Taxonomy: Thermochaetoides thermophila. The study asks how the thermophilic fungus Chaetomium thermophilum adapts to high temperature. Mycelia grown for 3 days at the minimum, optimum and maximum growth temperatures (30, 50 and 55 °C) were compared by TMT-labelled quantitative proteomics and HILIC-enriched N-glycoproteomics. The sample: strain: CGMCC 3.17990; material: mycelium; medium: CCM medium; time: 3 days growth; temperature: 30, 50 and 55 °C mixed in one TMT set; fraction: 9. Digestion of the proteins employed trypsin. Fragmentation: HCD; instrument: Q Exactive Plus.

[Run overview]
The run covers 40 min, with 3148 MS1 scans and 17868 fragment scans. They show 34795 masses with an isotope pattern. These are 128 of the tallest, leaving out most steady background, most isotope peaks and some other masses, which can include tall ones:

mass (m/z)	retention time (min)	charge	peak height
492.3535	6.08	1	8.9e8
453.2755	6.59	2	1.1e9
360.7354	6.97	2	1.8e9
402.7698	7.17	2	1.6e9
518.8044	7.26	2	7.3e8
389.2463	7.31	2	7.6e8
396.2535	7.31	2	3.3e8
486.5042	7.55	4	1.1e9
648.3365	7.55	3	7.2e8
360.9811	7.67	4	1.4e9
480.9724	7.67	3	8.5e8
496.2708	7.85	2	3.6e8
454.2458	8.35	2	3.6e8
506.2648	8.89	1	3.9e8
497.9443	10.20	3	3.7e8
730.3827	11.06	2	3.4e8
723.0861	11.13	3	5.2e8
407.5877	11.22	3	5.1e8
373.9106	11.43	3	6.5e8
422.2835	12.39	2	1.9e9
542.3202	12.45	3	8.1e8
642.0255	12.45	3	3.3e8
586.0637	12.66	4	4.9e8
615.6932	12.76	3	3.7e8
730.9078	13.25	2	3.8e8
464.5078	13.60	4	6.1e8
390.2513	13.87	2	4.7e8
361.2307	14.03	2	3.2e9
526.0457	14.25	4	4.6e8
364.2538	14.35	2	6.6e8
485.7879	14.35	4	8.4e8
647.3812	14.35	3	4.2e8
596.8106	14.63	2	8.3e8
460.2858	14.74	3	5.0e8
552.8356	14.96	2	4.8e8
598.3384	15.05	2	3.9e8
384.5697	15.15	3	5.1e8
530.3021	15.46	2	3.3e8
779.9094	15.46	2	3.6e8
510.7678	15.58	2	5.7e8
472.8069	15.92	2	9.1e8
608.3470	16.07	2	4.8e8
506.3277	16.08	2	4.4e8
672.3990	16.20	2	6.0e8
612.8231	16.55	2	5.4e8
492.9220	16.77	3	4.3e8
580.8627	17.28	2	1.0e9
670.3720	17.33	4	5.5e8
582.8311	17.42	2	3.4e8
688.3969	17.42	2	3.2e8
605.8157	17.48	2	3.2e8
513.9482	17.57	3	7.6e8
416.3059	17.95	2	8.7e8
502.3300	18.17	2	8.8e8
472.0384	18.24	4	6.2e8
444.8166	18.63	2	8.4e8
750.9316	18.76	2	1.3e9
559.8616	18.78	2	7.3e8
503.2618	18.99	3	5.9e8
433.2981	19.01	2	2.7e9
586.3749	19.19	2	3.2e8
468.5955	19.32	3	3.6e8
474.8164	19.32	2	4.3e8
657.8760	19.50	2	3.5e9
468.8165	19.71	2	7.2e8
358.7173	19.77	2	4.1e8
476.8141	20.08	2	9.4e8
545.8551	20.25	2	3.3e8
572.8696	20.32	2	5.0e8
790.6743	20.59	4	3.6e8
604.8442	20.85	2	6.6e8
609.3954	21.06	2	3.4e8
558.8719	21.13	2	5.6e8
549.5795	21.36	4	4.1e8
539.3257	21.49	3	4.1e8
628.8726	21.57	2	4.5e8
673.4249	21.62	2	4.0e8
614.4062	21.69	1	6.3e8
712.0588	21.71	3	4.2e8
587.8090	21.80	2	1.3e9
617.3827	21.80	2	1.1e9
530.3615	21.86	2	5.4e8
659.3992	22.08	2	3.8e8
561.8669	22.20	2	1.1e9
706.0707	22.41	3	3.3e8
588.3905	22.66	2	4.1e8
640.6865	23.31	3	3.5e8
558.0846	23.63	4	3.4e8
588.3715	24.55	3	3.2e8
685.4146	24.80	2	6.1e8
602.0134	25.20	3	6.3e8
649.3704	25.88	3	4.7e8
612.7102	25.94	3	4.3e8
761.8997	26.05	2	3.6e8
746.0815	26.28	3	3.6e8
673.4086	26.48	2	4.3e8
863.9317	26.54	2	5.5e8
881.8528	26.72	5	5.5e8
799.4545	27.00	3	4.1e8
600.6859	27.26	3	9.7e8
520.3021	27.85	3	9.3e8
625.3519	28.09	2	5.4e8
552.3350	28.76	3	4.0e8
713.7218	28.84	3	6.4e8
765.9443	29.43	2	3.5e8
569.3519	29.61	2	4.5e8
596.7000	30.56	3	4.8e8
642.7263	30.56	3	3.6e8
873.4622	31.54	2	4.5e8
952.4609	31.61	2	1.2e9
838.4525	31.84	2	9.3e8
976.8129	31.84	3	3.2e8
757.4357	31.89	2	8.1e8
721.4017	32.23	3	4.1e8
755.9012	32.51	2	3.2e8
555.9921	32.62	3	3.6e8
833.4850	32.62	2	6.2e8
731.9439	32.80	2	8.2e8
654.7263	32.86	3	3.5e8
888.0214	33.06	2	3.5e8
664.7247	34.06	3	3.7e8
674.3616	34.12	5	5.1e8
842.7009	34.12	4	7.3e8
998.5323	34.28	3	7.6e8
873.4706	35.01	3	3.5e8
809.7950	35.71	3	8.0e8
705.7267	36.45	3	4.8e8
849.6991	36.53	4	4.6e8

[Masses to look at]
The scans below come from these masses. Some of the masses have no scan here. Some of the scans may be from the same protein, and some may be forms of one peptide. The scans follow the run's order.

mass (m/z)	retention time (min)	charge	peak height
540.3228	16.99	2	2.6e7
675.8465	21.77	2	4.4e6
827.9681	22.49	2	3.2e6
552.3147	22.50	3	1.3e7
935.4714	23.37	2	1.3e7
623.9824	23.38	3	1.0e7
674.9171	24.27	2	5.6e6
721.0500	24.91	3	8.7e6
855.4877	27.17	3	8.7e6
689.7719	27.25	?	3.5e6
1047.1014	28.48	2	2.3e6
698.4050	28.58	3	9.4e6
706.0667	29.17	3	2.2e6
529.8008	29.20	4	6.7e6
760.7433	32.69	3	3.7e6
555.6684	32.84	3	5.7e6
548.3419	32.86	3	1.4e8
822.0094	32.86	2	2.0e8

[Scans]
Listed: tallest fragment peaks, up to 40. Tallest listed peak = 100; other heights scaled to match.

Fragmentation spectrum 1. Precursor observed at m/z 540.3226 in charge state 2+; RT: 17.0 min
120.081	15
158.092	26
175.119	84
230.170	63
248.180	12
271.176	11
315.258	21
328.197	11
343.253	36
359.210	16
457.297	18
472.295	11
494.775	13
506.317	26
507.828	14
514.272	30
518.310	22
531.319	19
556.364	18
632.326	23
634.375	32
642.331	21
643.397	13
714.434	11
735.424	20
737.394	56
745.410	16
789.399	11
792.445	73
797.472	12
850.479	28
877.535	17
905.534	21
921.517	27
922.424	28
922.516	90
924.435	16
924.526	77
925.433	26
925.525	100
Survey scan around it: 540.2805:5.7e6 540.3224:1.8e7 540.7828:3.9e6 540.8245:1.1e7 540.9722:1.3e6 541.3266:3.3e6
Suggested sequence: [+229.1629]-LYQTGLR (secure)
Source protein: Pentafunctional AROM polypeptide (CTHT_0008860, G0S061, Chaetomium thermophilum)
Interpreted peaks:
120.081	15	?
158.092	26	y1-NH3
175.119	84	y1
230.170	63	intact tag
248.180	12	?
271.176	11	y2-NH3
315.258	21	a1
328.197	11	y3-NH3
343.253	36	b1
359.210	16	?
457.297	18	?
472.295	11	?
494.775	13	?
506.317	26	b2
507.828	14	?
514.272	30	?
518.310	22	?
531.319	19	parent-H2O²⁺
556.364	18	?
632.326	23	?
634.375	32	b3
642.331	21	?
643.397	13	?
714.434	11	?
735.424	20	b4
737.394	56	y6
745.410	16	?
789.399	11	?
792.445	73	b5
797.472	12	?
850.479	28	?
877.535	17	a6
905.534	21	b6
921.517	27	?
922.424	28	?
922.516	90	?
924.435	16	?
924.526	77	?
925.433	26	?
925.525	100	?

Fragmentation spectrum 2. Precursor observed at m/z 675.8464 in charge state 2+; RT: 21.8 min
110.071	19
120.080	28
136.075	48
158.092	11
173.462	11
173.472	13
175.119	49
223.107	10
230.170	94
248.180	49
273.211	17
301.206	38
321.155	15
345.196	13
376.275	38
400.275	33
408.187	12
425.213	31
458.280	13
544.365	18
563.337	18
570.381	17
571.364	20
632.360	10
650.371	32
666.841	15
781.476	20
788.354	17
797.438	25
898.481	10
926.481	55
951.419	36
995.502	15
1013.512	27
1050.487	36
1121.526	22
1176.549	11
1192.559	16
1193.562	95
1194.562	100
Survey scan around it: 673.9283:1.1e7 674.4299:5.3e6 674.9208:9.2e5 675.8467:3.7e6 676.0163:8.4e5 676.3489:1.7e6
Suggested sequence: [+229.1629]-AVYSFESYR (secure)
Source protein: Modin (CTHT_0021150, G0S8B5, Chaetomium thermophilum)
Interpreted peaks:
110.071	19	?
120.080	28	Imm-F
136.075	48	Imm-Y
158.092	11	y1-NH3
173.462	11	?
173.472	13	?
175.119	49	y1
223.107	10	?
230.170	94	intact tag
248.180	49	?
273.211	17	a1
301.206	38	b1
321.155	15	y2-NH3
345.196	13	?
376.275	38	?
400.275	33	b2
408.187	12	y3-NH3
425.213	31	y3
458.280	13	?
544.365	18	?
563.337	18	b3
570.381	17	?
571.364	20	?
632.360	10	b4-H2O
650.371	32	b4
666.841	15	parent-H2O²⁺
781.476	20	?
788.354	17	y6
797.438	25	b5
898.481	10	a6
926.481	55	b6
951.419	36	y7
995.502	15	b7-H2O
1013.512	27	b7
1050.487	36	y8
1121.526	22	?
1176.549	11	?
1192.559	16	?
1193.562	95	?
1194.562	100	?

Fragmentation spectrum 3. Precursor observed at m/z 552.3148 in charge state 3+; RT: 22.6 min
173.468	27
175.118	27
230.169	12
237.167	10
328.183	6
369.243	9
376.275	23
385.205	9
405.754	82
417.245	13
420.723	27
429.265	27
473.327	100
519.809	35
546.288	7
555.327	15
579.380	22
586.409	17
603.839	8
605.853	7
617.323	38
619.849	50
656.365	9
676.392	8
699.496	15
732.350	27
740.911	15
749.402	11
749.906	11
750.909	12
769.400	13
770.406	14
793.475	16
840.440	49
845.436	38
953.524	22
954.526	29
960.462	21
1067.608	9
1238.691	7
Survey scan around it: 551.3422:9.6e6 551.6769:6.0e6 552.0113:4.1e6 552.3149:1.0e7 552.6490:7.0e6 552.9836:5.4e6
Suggested sequence: [+229.1629]-RPLVDLDAELER (secure)
Source protein: Pentafunctional AROM polypeptide (CTHT_0008860, G0S061, Chaetomium thermophilum)
Interpreted peaks:
173.468	27	?
175.118	27	y1
230.169	12	intact tag
237.167	10	?
328.183	6	?
369.243	9	?
376.275	23	?
385.205	9	?
405.754	82	b5²⁺
417.245	13	y3
420.723	27	?
429.265	27	?
473.327	100	?
519.809	35	b7²⁺
546.288	7	y4
555.327	15	b8²⁺
579.380	22	b3-NH3
586.409	17	?
603.839	8	?
605.853	7	?
617.323	38	y5
619.849	50	b9²⁺
656.365	9	?
676.392	8	b10²⁺
699.496	15	?
732.350	27	y6
740.911	15	b11²⁺
749.402	11	?
749.906	11	?
750.909	12	?
769.400	13	?
770.406	14	?
793.475	16	b5-NH3
840.440	49	?
845.436	38	y7
953.524	22	?
954.526	29	?
960.462	21	y8
1067.608	9	?
1238.691	7	b9
Likely also present: [+229.1629]-AQPENAIILPK[+229.1629] [z=3] - y1 376.28, b2 429.27, y2 473.33, y3 586.41, y4 699.50, b5 769.40, b6 840.44, b7 953.52

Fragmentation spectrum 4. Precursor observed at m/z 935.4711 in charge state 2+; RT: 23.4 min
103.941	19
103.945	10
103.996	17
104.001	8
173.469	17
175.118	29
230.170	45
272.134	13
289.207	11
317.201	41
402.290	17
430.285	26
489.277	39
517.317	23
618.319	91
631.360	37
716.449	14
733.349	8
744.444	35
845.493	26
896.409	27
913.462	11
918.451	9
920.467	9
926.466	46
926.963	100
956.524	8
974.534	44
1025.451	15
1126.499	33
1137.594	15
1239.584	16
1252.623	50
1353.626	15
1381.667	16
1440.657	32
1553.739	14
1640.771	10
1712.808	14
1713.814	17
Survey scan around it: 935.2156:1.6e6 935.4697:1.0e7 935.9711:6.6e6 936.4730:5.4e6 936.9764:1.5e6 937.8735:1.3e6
Suggested sequence: [+229.1629]-SLSNLTEYDESLNR (secure)
Source protein: Mitochondrial protein (CTHT_0016250, G0S276, Chaetomium thermophilum)
Interpreted peaks:
103.941	19	?
103.945	10	?
103.996	17	?
104.001	8	?
173.469	17	?
175.118	29	y1
230.170	45	intact tag
272.134	13	y2-NH3
289.207	11	a1
317.201	41	b1
402.290	17	a2
430.285	26	b2
489.277	39	y4
517.317	23	b3
618.319	91	y5
631.360	37	b4
716.449	14	a5
733.349	8	y6
744.444	35	b5
845.493	26	b6
896.409	27	y7
913.462	11	?
918.451	9	?
920.467	9	?
926.466	46	parent-H2O²⁺
926.963	100	parent-NH3²⁺
956.524	8	b7-H2O
974.534	44	b7
1025.451	15	y8
1126.499	33	y9
1137.594	15	b8
1239.584	16	y10
1252.623	50	b9
1353.626	15	y11
1381.667	16	b10
1440.657	32	y12
1553.739	14	y13
1640.771	10	?
1712.808	14	?
1713.814	17	?

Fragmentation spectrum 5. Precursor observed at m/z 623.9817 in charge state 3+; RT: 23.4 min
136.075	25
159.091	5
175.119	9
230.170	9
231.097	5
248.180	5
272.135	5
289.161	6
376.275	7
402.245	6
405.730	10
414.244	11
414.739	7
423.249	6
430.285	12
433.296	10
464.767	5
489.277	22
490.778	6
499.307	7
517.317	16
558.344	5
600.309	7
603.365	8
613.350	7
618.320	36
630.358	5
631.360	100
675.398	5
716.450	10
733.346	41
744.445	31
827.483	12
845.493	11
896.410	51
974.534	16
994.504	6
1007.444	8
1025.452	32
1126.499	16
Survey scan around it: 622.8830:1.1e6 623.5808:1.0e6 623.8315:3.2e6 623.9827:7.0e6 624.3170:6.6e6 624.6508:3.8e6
The same neutral mass as scan 4, at another charge and at about the same time. The peaks in common include that scan's b7, y1, y4, y5, y6, y7, y8 and y9.
Suggested sequence: [+229.1629]-SLSNLTEYDESLNR (secure)
Source protein: Mitochondrial protein (CTHT_0016250, G0S276, Chaetomium thermophilum)
Interpreted peaks:
136.075	25	Imm-Y
159.091	5	?
175.119	9	y1
230.170	9	intact tag
231.097	5	internal-TE
248.180	5	?
272.135	5	y2-NH3
289.161	6	y2
376.275	7	?
402.245	6	y3
405.730	10	?
414.244	11	?
414.739	7	?
423.249	6	?
430.285	12	b2
433.296	10	?
464.767	5	?
489.277	22	y4
490.778	6	?
499.307	7	b3-H2O
517.317	16	b3
558.344	5	?
600.309	7	y5-H2O
603.365	8	a4
613.350	7	b4-H2O
618.320	36	y5
630.358	5	?
631.360	100	b4
675.398	5	?
716.450	10	a5
733.346	41	y6
744.445	31	b5
827.483	12	b6-H2O
845.493	11	b6
896.410	51	y7
974.534	16	b7
994.504	6	?
1007.444	8	y8-H2O
1025.452	32	y8
1126.499	16	y9

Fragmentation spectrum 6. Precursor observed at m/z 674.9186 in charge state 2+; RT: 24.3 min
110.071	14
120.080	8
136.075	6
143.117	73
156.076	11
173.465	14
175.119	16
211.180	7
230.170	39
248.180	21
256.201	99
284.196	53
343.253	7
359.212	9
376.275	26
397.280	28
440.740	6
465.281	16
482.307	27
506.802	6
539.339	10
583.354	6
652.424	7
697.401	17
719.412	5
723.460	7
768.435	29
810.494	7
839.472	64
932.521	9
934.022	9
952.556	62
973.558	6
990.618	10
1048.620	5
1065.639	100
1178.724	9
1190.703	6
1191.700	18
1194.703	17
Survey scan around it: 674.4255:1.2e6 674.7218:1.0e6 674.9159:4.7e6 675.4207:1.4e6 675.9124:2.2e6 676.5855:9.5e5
Suggested sequence: [+229.1629]-EGPLALYK[+229.1629] (probable)
Source protein: Putative mitochondrial succinate-fumarate transporter protein (CTHT_0021790, G0S3M5, Chaetomium thermophilum)
Interpreted peaks:
110.071	14	?
120.080	8	?
136.075	6	Imm-Y
143.117	73	?
156.076	11	?
173.465	14	?
175.119	16	?
211.180	7	?
230.170	39	intact tag
248.180	21	?
256.201	99	?
284.196	53	?
343.253	7	?
359.212	9	b1
376.275	26	y1
397.280	28	?
440.740	6	?
465.281	16	?
482.307	27	?
506.802	6	?
539.339	10	y2
583.354	6	?
652.424	7	y3
697.401	17	b5
719.412	5	?
723.460	7	y4
768.435	29	?
810.494	7	b6
839.472	64	?
932.521	9	?
934.022	9	?
952.556	62	?
973.558	6	b7
990.618	10	y7
1048.620	5	?
1065.639	100	?
1178.724	9	?
1190.703	6	?
1191.700	18	?
1194.703	17	?

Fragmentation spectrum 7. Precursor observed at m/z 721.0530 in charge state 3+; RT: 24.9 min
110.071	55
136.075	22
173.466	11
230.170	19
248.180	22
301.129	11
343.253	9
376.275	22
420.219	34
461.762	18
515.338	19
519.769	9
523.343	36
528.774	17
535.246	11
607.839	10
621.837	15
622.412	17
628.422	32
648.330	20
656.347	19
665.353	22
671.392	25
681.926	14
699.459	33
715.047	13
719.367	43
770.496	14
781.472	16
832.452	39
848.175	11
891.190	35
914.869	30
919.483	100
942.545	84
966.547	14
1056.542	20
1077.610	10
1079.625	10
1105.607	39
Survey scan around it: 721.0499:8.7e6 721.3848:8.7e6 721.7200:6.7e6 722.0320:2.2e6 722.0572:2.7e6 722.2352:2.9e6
Suggested sequence: [+229.1629]-ITAIAAGDYHSLALDSTGR (secure)
Source protein: Mitochondrial protein (CTHT_0016250, G0S276, Chaetomium thermophilum)
Interpreted peaks:
110.071	55	Imm-H
136.075	22	Imm-Y
173.466	11	?
230.170	19	intact tag
248.180	22	?
301.129	11	internal-YH
343.253	9	b1
376.275	22	?
420.219	34	y4
461.762	18	?
515.338	19	b3
519.769	9	y10-H2O²⁺
523.343	36	?
528.774	17	y10²⁺
535.246	11	y5
607.839	10	?
621.837	15	b10²⁺
622.412	17	?
628.422	32	b4
648.330	20	y6
656.347	19	b11-H2O²⁺
665.353	22	b11²⁺
671.392	25	?
681.926	14	?
699.459	33	b5
715.047	13	parent-H2O³⁺
719.367	43	y7
770.496	14	b6
781.472	16	?
832.452	39	y8
848.175	11	?
891.190	35	?
914.869	30	?
919.483	100	y9
942.545	84	b8
966.547	14	?
1056.542	20	y10
1077.610	10	a9
1079.625	10	?
1105.607	39	b9

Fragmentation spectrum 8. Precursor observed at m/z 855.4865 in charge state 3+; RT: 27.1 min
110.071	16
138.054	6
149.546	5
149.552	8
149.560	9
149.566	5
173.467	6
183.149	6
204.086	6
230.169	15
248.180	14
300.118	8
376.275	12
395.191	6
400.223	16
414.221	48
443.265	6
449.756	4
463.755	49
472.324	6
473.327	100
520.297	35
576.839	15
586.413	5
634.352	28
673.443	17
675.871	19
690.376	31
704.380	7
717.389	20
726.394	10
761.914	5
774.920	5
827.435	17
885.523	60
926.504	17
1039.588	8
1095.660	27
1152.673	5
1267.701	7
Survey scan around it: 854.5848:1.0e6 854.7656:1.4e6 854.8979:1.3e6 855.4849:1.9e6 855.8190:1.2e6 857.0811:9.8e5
Suggested sequence: [+229.1629]-AFNQHVLLDTTPLPDSIPK[+229.1629] (secure)
Source protein: NADH-ubiquinone oxidoreductase (CTHT_0010950, G0S0R3, Chaetomium thermophilum)
Interpreted peaks:
110.071	16	Imm-H
138.054	6	?
149.546	5	?
149.552	8	?
149.560	9	?
149.566	5	?
173.467	6	?
183.149	6	?
204.086	6	?
230.169	15	intact tag
248.180	14	?
300.118	8	internal-PDS
376.275	12	y1
395.191	6	?
400.223	16	?
414.221	48	b5²⁺
443.265	6	y6²⁺
449.756	4	?
463.755	49	b6²⁺
472.324	6	?
473.327	100	y2
520.297	35	b7²⁺
576.839	15	b8²⁺
586.413	5	y3
634.352	28	b9²⁺
673.443	17	y4
675.871	19	b10-H2O²⁺
690.376	31	b4
704.380	7	?
717.389	20	?
726.394	10	b11-H2O²⁺
761.914	5	?
774.920	5	b12-H2O²⁺
827.435	17	b5
885.523	60	y6
926.504	17	b6
1039.588	8	b7
1095.660	27	y8
1152.673	5	b8
1267.701	7	b9

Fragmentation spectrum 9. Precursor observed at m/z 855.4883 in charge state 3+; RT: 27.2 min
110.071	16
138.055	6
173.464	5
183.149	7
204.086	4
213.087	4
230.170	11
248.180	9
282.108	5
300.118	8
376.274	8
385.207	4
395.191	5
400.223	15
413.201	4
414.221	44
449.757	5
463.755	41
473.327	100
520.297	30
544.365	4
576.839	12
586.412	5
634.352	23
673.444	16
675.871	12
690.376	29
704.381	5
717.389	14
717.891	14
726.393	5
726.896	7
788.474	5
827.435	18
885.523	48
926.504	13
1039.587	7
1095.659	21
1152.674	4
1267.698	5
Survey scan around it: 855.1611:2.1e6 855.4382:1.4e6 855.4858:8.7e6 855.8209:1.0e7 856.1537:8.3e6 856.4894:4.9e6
The same precursor as scan 8 and at about the same time. Shared peaks include scan 8's b9, b9²⁺, y1, y2, y3, y4, y6 and y8.
Suggested sequence: [+229.1629]-AFNQHVLLDTTPLPDSIPK[+229.1629] (secure)
Source protein: NADH-ubiquinone oxidoreductase (CTHT_0010950, G0S0R3, Chaetomium thermophilum)
Interpreted peaks:
110.071	16	Imm-H
138.055	6	?
173.464	5	?
183.149	7	?
204.086	4	?
213.087	4	internal-PD
230.170	11	intact tag
248.180	9	?
282.108	5	internal-PDS-H2O
300.118	8	internal-PDS
376.274	8	y1
385.207	4	?
395.191	5	?
400.223	15	?
413.201	4	internal-LPDS
414.221	44	b5²⁺
449.757	5	?
463.755	41	b6²⁺
473.327	100	y2
520.297	30	b7²⁺
544.365	4	?
576.839	12	b8²⁺
586.412	5	y3
634.352	23	b9²⁺
673.444	16	y4
675.871	12	b10-H2O²⁺
690.376	29	b4
704.381	5	?
717.389	14	?
717.891	14	?
726.393	5	b11-H2O²⁺
726.896	7	b11-H2O²⁺+i
788.474	5	y5
827.435	18	b5
885.523	48	y6
926.504	13	b6
1039.587	7	b7
1095.659	21	y8
1152.674	4	b8
1267.698	5	b9

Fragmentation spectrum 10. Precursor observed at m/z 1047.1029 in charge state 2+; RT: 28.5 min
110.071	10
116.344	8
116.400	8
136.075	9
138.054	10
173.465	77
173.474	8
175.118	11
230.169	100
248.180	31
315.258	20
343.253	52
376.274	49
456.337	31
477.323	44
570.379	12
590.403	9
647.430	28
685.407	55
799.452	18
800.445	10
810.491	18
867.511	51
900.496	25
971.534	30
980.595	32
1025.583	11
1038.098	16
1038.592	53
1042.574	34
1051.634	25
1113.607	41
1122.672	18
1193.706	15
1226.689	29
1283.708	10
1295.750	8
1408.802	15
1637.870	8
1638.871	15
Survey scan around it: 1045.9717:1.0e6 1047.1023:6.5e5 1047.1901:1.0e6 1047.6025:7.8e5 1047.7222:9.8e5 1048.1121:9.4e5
Suggested sequence: [+229.1629]-LINDNTAAALGYGITK[+229.1629] (secure)
Source protein: Uncharacterized protein (CTHT_0029880, G0S8H3, Chaetomium thermophilum)
Interpreted peaks:
110.071	10	?
116.344	8	?
116.400	8	?
136.075	9	Imm-Y
138.054	10	?
173.465	77	?
173.474	8	?
175.118	11	?
230.169	100	intact tag
248.180	31	?
315.258	20	a1
343.253	52	b1
376.274	49	y1
456.337	31	b2
477.323	44	y2
570.379	12	b3
590.403	9	y3
647.430	28	y4
685.407	55	b4
799.452	18	b5
800.445	10	?
810.491	18	y5
867.511	51	y6
900.496	25	b6
971.534	30	b7
980.595	32	y7
1025.583	11	?
1038.098	16	parent-H2O²⁺
1038.592	53	parent-NH3²⁺
1042.574	34	b8
1051.634	25	y8
1113.607	41	b9
1122.672	18	y9
1193.706	15	y10
1226.689	29	b10
1283.708	10	b11
1295.750	8	?
1408.802	15	y12
1637.870	8	y14
1638.871	15	y14+i

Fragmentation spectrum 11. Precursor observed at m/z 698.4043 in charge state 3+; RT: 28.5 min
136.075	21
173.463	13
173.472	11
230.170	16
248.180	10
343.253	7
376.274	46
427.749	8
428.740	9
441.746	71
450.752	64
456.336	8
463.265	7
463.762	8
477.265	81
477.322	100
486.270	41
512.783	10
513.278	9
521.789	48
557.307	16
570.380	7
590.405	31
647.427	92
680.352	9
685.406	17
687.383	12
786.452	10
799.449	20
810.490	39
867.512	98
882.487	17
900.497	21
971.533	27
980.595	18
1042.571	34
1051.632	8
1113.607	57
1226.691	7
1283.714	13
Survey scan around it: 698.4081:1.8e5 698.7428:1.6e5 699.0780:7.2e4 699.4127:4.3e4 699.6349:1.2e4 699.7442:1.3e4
The same neutral mass as scan 10, at another charge and at about the same time. The peaks in common include that scan's y1, y2, y3, y4, y5, y6, y7 and y8.
Suggested sequence: [+229.1629]-LINDNTAAALGYGITK[+229.1629] (secure)
Source protein: Uncharacterized protein (CTHT_0029880, G0S8H3, Chaetomium thermophilum)
Interpreted peaks:
136.075	21	Imm-Y
173.463	13	?
173.472	11	?
230.170	16	intact tag
248.180	10	?
343.253	7	b1
376.274	46	y1
427.749	8	?
428.740	9	?
441.746	71	?
450.752	64	?
456.336	8	b2
463.265	7	?
463.762	8	?
477.265	81	?
477.322	100	y2
486.270	41	?
512.783	10	?
513.278	9	?
521.789	48	?
557.307	16	?
570.380	7	b3
590.405	31	y3
647.427	92	y4
680.352	9	?
685.406	17	b4
687.383	12	?
786.452	10	?
799.449	20	b5
810.490	39	y5
867.512	98	y6
882.487	17	b6-H2O
900.497	21	b6
971.533	27	b7
980.595	18	y7
1042.571	34	b8
1051.632	8	y8
1113.607	57	b9
1226.691	7	b10
1283.714	13	b11

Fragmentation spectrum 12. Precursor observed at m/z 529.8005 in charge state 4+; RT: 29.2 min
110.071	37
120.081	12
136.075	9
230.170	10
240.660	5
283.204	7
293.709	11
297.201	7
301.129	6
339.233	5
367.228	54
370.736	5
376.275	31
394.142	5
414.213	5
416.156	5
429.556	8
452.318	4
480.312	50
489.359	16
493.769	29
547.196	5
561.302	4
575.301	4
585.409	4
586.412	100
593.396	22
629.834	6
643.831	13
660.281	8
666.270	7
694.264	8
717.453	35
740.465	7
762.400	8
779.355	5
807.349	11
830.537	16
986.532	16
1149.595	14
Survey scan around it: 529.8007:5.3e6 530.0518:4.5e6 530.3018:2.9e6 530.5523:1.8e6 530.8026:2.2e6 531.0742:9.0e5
Suggested sequence: [+229.1629]-HILFMDYHLMPLK[+229.1629] (secure)
Source protein: Uncharacterized protein (CTHT_0045800, G0S9G5, Chaetomium thermophilum)
Interpreted peaks:
110.071	37	Imm-H
120.081	12	Imm-F
136.075	9	Imm-Y
230.170	10	intact tag
240.660	5	b2²⁺
283.204	7	?
293.709	11	y3²⁺
297.201	7	b3²⁺
301.129	6	internal-YH
339.233	5	a1
367.228	54	b1
370.736	5	b4²⁺
376.275	31	y1
394.142	5	internal-FMD
414.213	5	internal-YHL
416.156	5	internal-DYH
429.556	8	b8³⁺
452.318	4	a2
480.312	50	b2
489.359	16	y2
493.769	29	b6²⁺
547.196	5	internal-MDYH
561.302	4	?
575.301	4	b7²⁺
585.409	4	?
586.412	100	y3
593.396	22	b3
629.834	6	?
643.831	13	b8²⁺
660.281	8	?
666.270	7	?
694.264	8	?
717.453	35	y4
740.465	7	b4
762.400	8	y10²⁺
779.355	5	?
807.349	11	?
830.537	16	y5
986.532	16	b6
1149.595	14	b7

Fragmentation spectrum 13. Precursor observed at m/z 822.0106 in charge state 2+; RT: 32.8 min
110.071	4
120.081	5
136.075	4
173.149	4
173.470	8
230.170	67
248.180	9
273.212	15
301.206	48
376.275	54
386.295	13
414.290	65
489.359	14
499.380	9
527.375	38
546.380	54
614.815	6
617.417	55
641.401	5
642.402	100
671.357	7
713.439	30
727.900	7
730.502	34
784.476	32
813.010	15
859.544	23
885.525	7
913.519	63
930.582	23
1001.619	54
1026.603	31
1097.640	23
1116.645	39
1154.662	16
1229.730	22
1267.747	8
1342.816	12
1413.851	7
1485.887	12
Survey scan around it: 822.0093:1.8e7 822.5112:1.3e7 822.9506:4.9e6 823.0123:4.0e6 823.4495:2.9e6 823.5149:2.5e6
Suggested sequence: [+229.1629]-ALIDAAEIAGLK[+229.1629] (secure)
Source protein: Uncharacterized protein (CTHT_0029880, G0S8H3, Chaetomium thermophilum)
Interpreted peaks:
110.071	4	?
120.081	5	?
136.075	4	?
173.149	4	?
173.470	8	?
230.170	67	intact tag
248.180	9	?
273.212	15	a1
301.206	48	b1
376.275	54	y1
386.295	13	a2
414.290	65	b2
489.359	14	y2
499.380	9	a3
527.375	38	b3
546.380	54	y3
614.815	6	?
617.417	55	y4
641.401	5	?
642.402	100	b4
671.357	7	?
713.439	30	b5
727.900	7	?
730.502	34	y5
784.476	32	b6
813.010	15	parent-H2O²⁺
859.544	23	y6
885.525	7	a7
913.519	63	b7
930.582	23	y7
1001.619	54	y8
1026.603	31	b8
1097.640	23	b9
1116.645	39	y9
1154.662	16	b10
1229.730	22	y10
1267.747	8	b11
1342.816	12	y11
1413.851	7	?
1485.887	12	?

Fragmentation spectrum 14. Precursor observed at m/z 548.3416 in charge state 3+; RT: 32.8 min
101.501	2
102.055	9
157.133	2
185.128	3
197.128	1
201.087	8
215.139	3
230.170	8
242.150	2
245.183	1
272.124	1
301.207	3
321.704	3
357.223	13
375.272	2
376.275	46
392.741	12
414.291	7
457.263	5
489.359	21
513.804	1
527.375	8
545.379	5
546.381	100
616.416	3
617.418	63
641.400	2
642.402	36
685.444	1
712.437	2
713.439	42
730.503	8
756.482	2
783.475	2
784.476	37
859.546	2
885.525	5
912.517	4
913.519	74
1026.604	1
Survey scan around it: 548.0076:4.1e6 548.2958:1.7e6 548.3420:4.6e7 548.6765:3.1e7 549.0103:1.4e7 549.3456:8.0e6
The same neutral mass as scan 13, in a different charge state and at about the same time. Recurring here: that scan's b7, b8, y1, y2, y3, y4, y5 and y6.
Suggested sequence: [+229.1629]-ALIDAAEIAGLK[+229.1629] (secure)
Source protein: Uncharacterized protein (CTHT_0029880, G0S8H3, Chaetomium thermophilum)
Interpreted peaks:
101.501	2	?
102.055	9	Imm-E
157.133	2	internal-IA-CO
185.128	3	internal-IA
197.128	1	?
201.087	8	internal-AE
215.139	3	?
230.170	8	intact tag
242.150	2	internal-IAG
245.183	1	y2²⁺
272.124	1	internal-AAE
301.207	3	b1
321.704	3	?
357.223	13	?
375.272	2	?
376.275	46	y1
392.741	12	?
414.291	7	b2
457.263	5	?
489.359	21	y2
513.804	1	?
527.375	8	b3
545.379	5	?
546.381	100	y3
616.416	3	?
617.418	63	y4
641.400	2	?
642.402	36	b4
685.444	1	a5
712.437	2	?
713.439	42	b5
730.503	8	y5
756.482	2	a6
783.475	2	?
784.476	37	b6
859.546	2	y6
885.525	5	a7
912.517	4	?
913.519	74	b7
1026.604	1	b8

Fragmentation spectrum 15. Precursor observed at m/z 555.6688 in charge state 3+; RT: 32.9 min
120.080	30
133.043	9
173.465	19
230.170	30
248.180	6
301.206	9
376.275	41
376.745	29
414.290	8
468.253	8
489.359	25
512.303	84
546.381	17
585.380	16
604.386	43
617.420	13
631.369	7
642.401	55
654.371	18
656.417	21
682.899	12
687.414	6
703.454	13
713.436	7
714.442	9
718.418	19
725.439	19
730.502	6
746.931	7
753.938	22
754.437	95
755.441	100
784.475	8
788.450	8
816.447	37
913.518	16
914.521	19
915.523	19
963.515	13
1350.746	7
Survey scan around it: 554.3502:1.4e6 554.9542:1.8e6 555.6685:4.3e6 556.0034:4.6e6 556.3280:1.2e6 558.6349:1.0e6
Against scan 13, the neutral mass is about 21.98 Da heavier. Shared peaks include that scan's b4, b5, b6, y1, y2, y3, y4 and y5.
Suggested sequence: [+229.1629]-ALIDAAEIAGLK[+229.1629] plus a sodium ion in place of a proton (+21.982 Da), site not determined (probable)
Source protein: Uncharacterized protein (CTHT_0029880, G0S8H3, Chaetomium thermophilum)
Interpreted peaks:
120.080	30	?
133.043	9	?
173.465	19	?
230.170	30	intact tag
248.180	6	?
301.206	9	b1
376.275	41	y1
376.745	29	?
414.290	8	b2
468.253	8	?
489.359	25	y2
512.303	84	y8²⁺
546.381	17	y3
585.380	16	?
604.386	43	?
617.420	13	y4
631.369	7	?
642.401	55	b4
654.371	18	?
656.417	21	?
682.899	12	y11²⁺
687.414	6	?
703.454	13	?
713.436	7	b5
714.442	9	?
718.418	19	?
725.439	19	?
730.502	6	y5
746.931	7	?
753.938	22	?
754.437	95	?
755.441	100	?
784.475	8	b6
788.450	8	?
816.447	37	?
913.518	16	?
914.521	19	?
915.523	19	?
963.515	13	?
1350.746	7	?

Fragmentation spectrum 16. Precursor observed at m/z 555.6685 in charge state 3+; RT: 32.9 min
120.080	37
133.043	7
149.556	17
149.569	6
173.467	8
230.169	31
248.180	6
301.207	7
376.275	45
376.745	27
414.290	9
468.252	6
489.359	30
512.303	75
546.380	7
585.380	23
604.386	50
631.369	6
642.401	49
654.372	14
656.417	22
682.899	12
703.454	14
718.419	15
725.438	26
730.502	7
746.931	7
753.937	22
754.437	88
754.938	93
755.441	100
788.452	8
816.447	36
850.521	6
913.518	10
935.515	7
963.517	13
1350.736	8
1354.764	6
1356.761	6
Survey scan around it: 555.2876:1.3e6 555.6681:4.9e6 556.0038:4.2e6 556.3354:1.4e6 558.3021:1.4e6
The same precursor as scan 15 and at about the same time. The peaks in common include scan 15's b2, b4, y1, y2, y3, y5, y8²⁺ and y11²⁺.
Suggested sequence: [+229.1629]-ALIDAAEIAGLK[+229.1629] with a sodium ion in place of a proton (+21.982 Da) (unlocalised) (probable)
Source protein: Uncharacterized protein (CTHT_0029880, G0S8H3, Chaetomium thermophilum)
Interpreted peaks:
120.080	37	?
133.043	7	?
149.556	17	?
149.569	6	?
173.467	8	?
230.169	31	intact tag
248.180	6	?
301.207	7	b1
376.275	45	y1
376.745	27	?
414.290	9	b2
468.252	6	?
489.359	30	y2
512.303	75	y8²⁺
546.380	7	y3
585.380	23	?
604.386	50	?
631.369	6	?
642.401	49	b4
654.372	14	?
656.417	22	?
682.899	12	y11²⁺
703.454	14	?
718.419	15	?
725.438	26	?
730.502	7	y5
746.931	7	?
753.937	22	?
754.437	88	?
754.938	93	?
755.441	100	?
788.452	8	?
816.447	36	?
850.521	6	?
913.518	10	?
935.515	7	?
963.517	13	?
1350.736	8	?
1354.764	6	?
1356.761	6	?

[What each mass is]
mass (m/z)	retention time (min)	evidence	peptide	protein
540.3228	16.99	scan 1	[+229.1629]-LYQTGLR	Pentafunctional AROM polypeptide (G0S061)
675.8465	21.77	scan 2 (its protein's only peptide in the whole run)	[+229.1629]-AVYSFESYR	Modin (G0S8B5) (rests on one peptide)
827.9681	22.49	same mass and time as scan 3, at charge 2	[+229.1629]-RPLVDLDAELER	Pentafunctional AROM polypeptide (G0S061)
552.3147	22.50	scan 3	[+229.1629]-RPLVDLDAELER	Pentafunctional AROM polypeptide (G0S061)
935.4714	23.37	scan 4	[+229.1629]-SLSNLTEYDESLNR	Mitochondrial protein (G0S276)
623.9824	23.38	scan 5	[+229.1629]-SLSNLTEYDESLNR	Mitochondrial protein (G0S276)
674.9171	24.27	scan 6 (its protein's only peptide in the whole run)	[+229.1629]-EGPLALYK[+229.1629]	Putative mitochondrial succinate-fumarate transporter protein (G0S3M5) (rests on one peptide)
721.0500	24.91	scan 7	[+229.1629]-ITAIAAGDYHSLALDSTGR	Mitochondrial protein (G0S276)
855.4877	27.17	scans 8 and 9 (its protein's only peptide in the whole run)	[+229.1629]-AFNQHVLLDTTPLPDSIPK[+229.1629]	NADH-ubiquinone oxidoreductase (G0S0R3) (rests on one peptide)
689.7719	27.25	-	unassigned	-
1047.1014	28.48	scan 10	[+229.1629]-LINDNTAAALGYGITK[+229.1629]	Uncharacterized protein (G0S8H3)
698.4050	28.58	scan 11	[+229.1629]-LINDNTAAALGYGITK[+229.1629]	Uncharacterized protein (G0S8H3)
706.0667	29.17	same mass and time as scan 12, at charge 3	[+229.1629]-HILFMDYHLMPLK[+229.1629]	Uncharacterized protein (G0S9G5)
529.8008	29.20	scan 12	[+229.1629]-HILFMDYHLMPLK[+229.1629]	Uncharacterized protein (G0S9G5)
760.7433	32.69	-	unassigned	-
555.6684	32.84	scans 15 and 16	[+229.1629]-ALIDAAEIAGLK[+229.1629] with a sodium ion in place of a proton (+21.982 Da); the site is not settled	Uncharacterized protein (G0S8H3)
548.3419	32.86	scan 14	[+229.1629]-ALIDAAEIAGLK[+229.1629]	Uncharacterized protein (G0S8H3)
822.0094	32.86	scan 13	[+229.1629]-ALIDAAEIAGLK[+229.1629]	Uncharacterized protein (G0S8H3)

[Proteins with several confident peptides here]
- Scans 1 and 3: 2 peptides of Pentafunctional AROM polypeptide (CTHT_0008860, G0S061, Chaetomium thermophilum). These scans cover residues 894-905 and 1139-1145 of its 1581 residues.
- Scans 4, 5 and 7: 2 peptides of Mitochondrial protein (CTHT_0016250, G0S276, Chaetomium thermophilum). These scans cover residues 328-346 and 452-465 of its 598 residues.
- Scans 10, 11, 13, 14, 15 and 16: 2 peptides of Uncharacterized protein (CTHT_0029880, G0S8H3, Chaetomium thermophilum). These scans cover residues 154-165 and 169-184 of its 757 residues.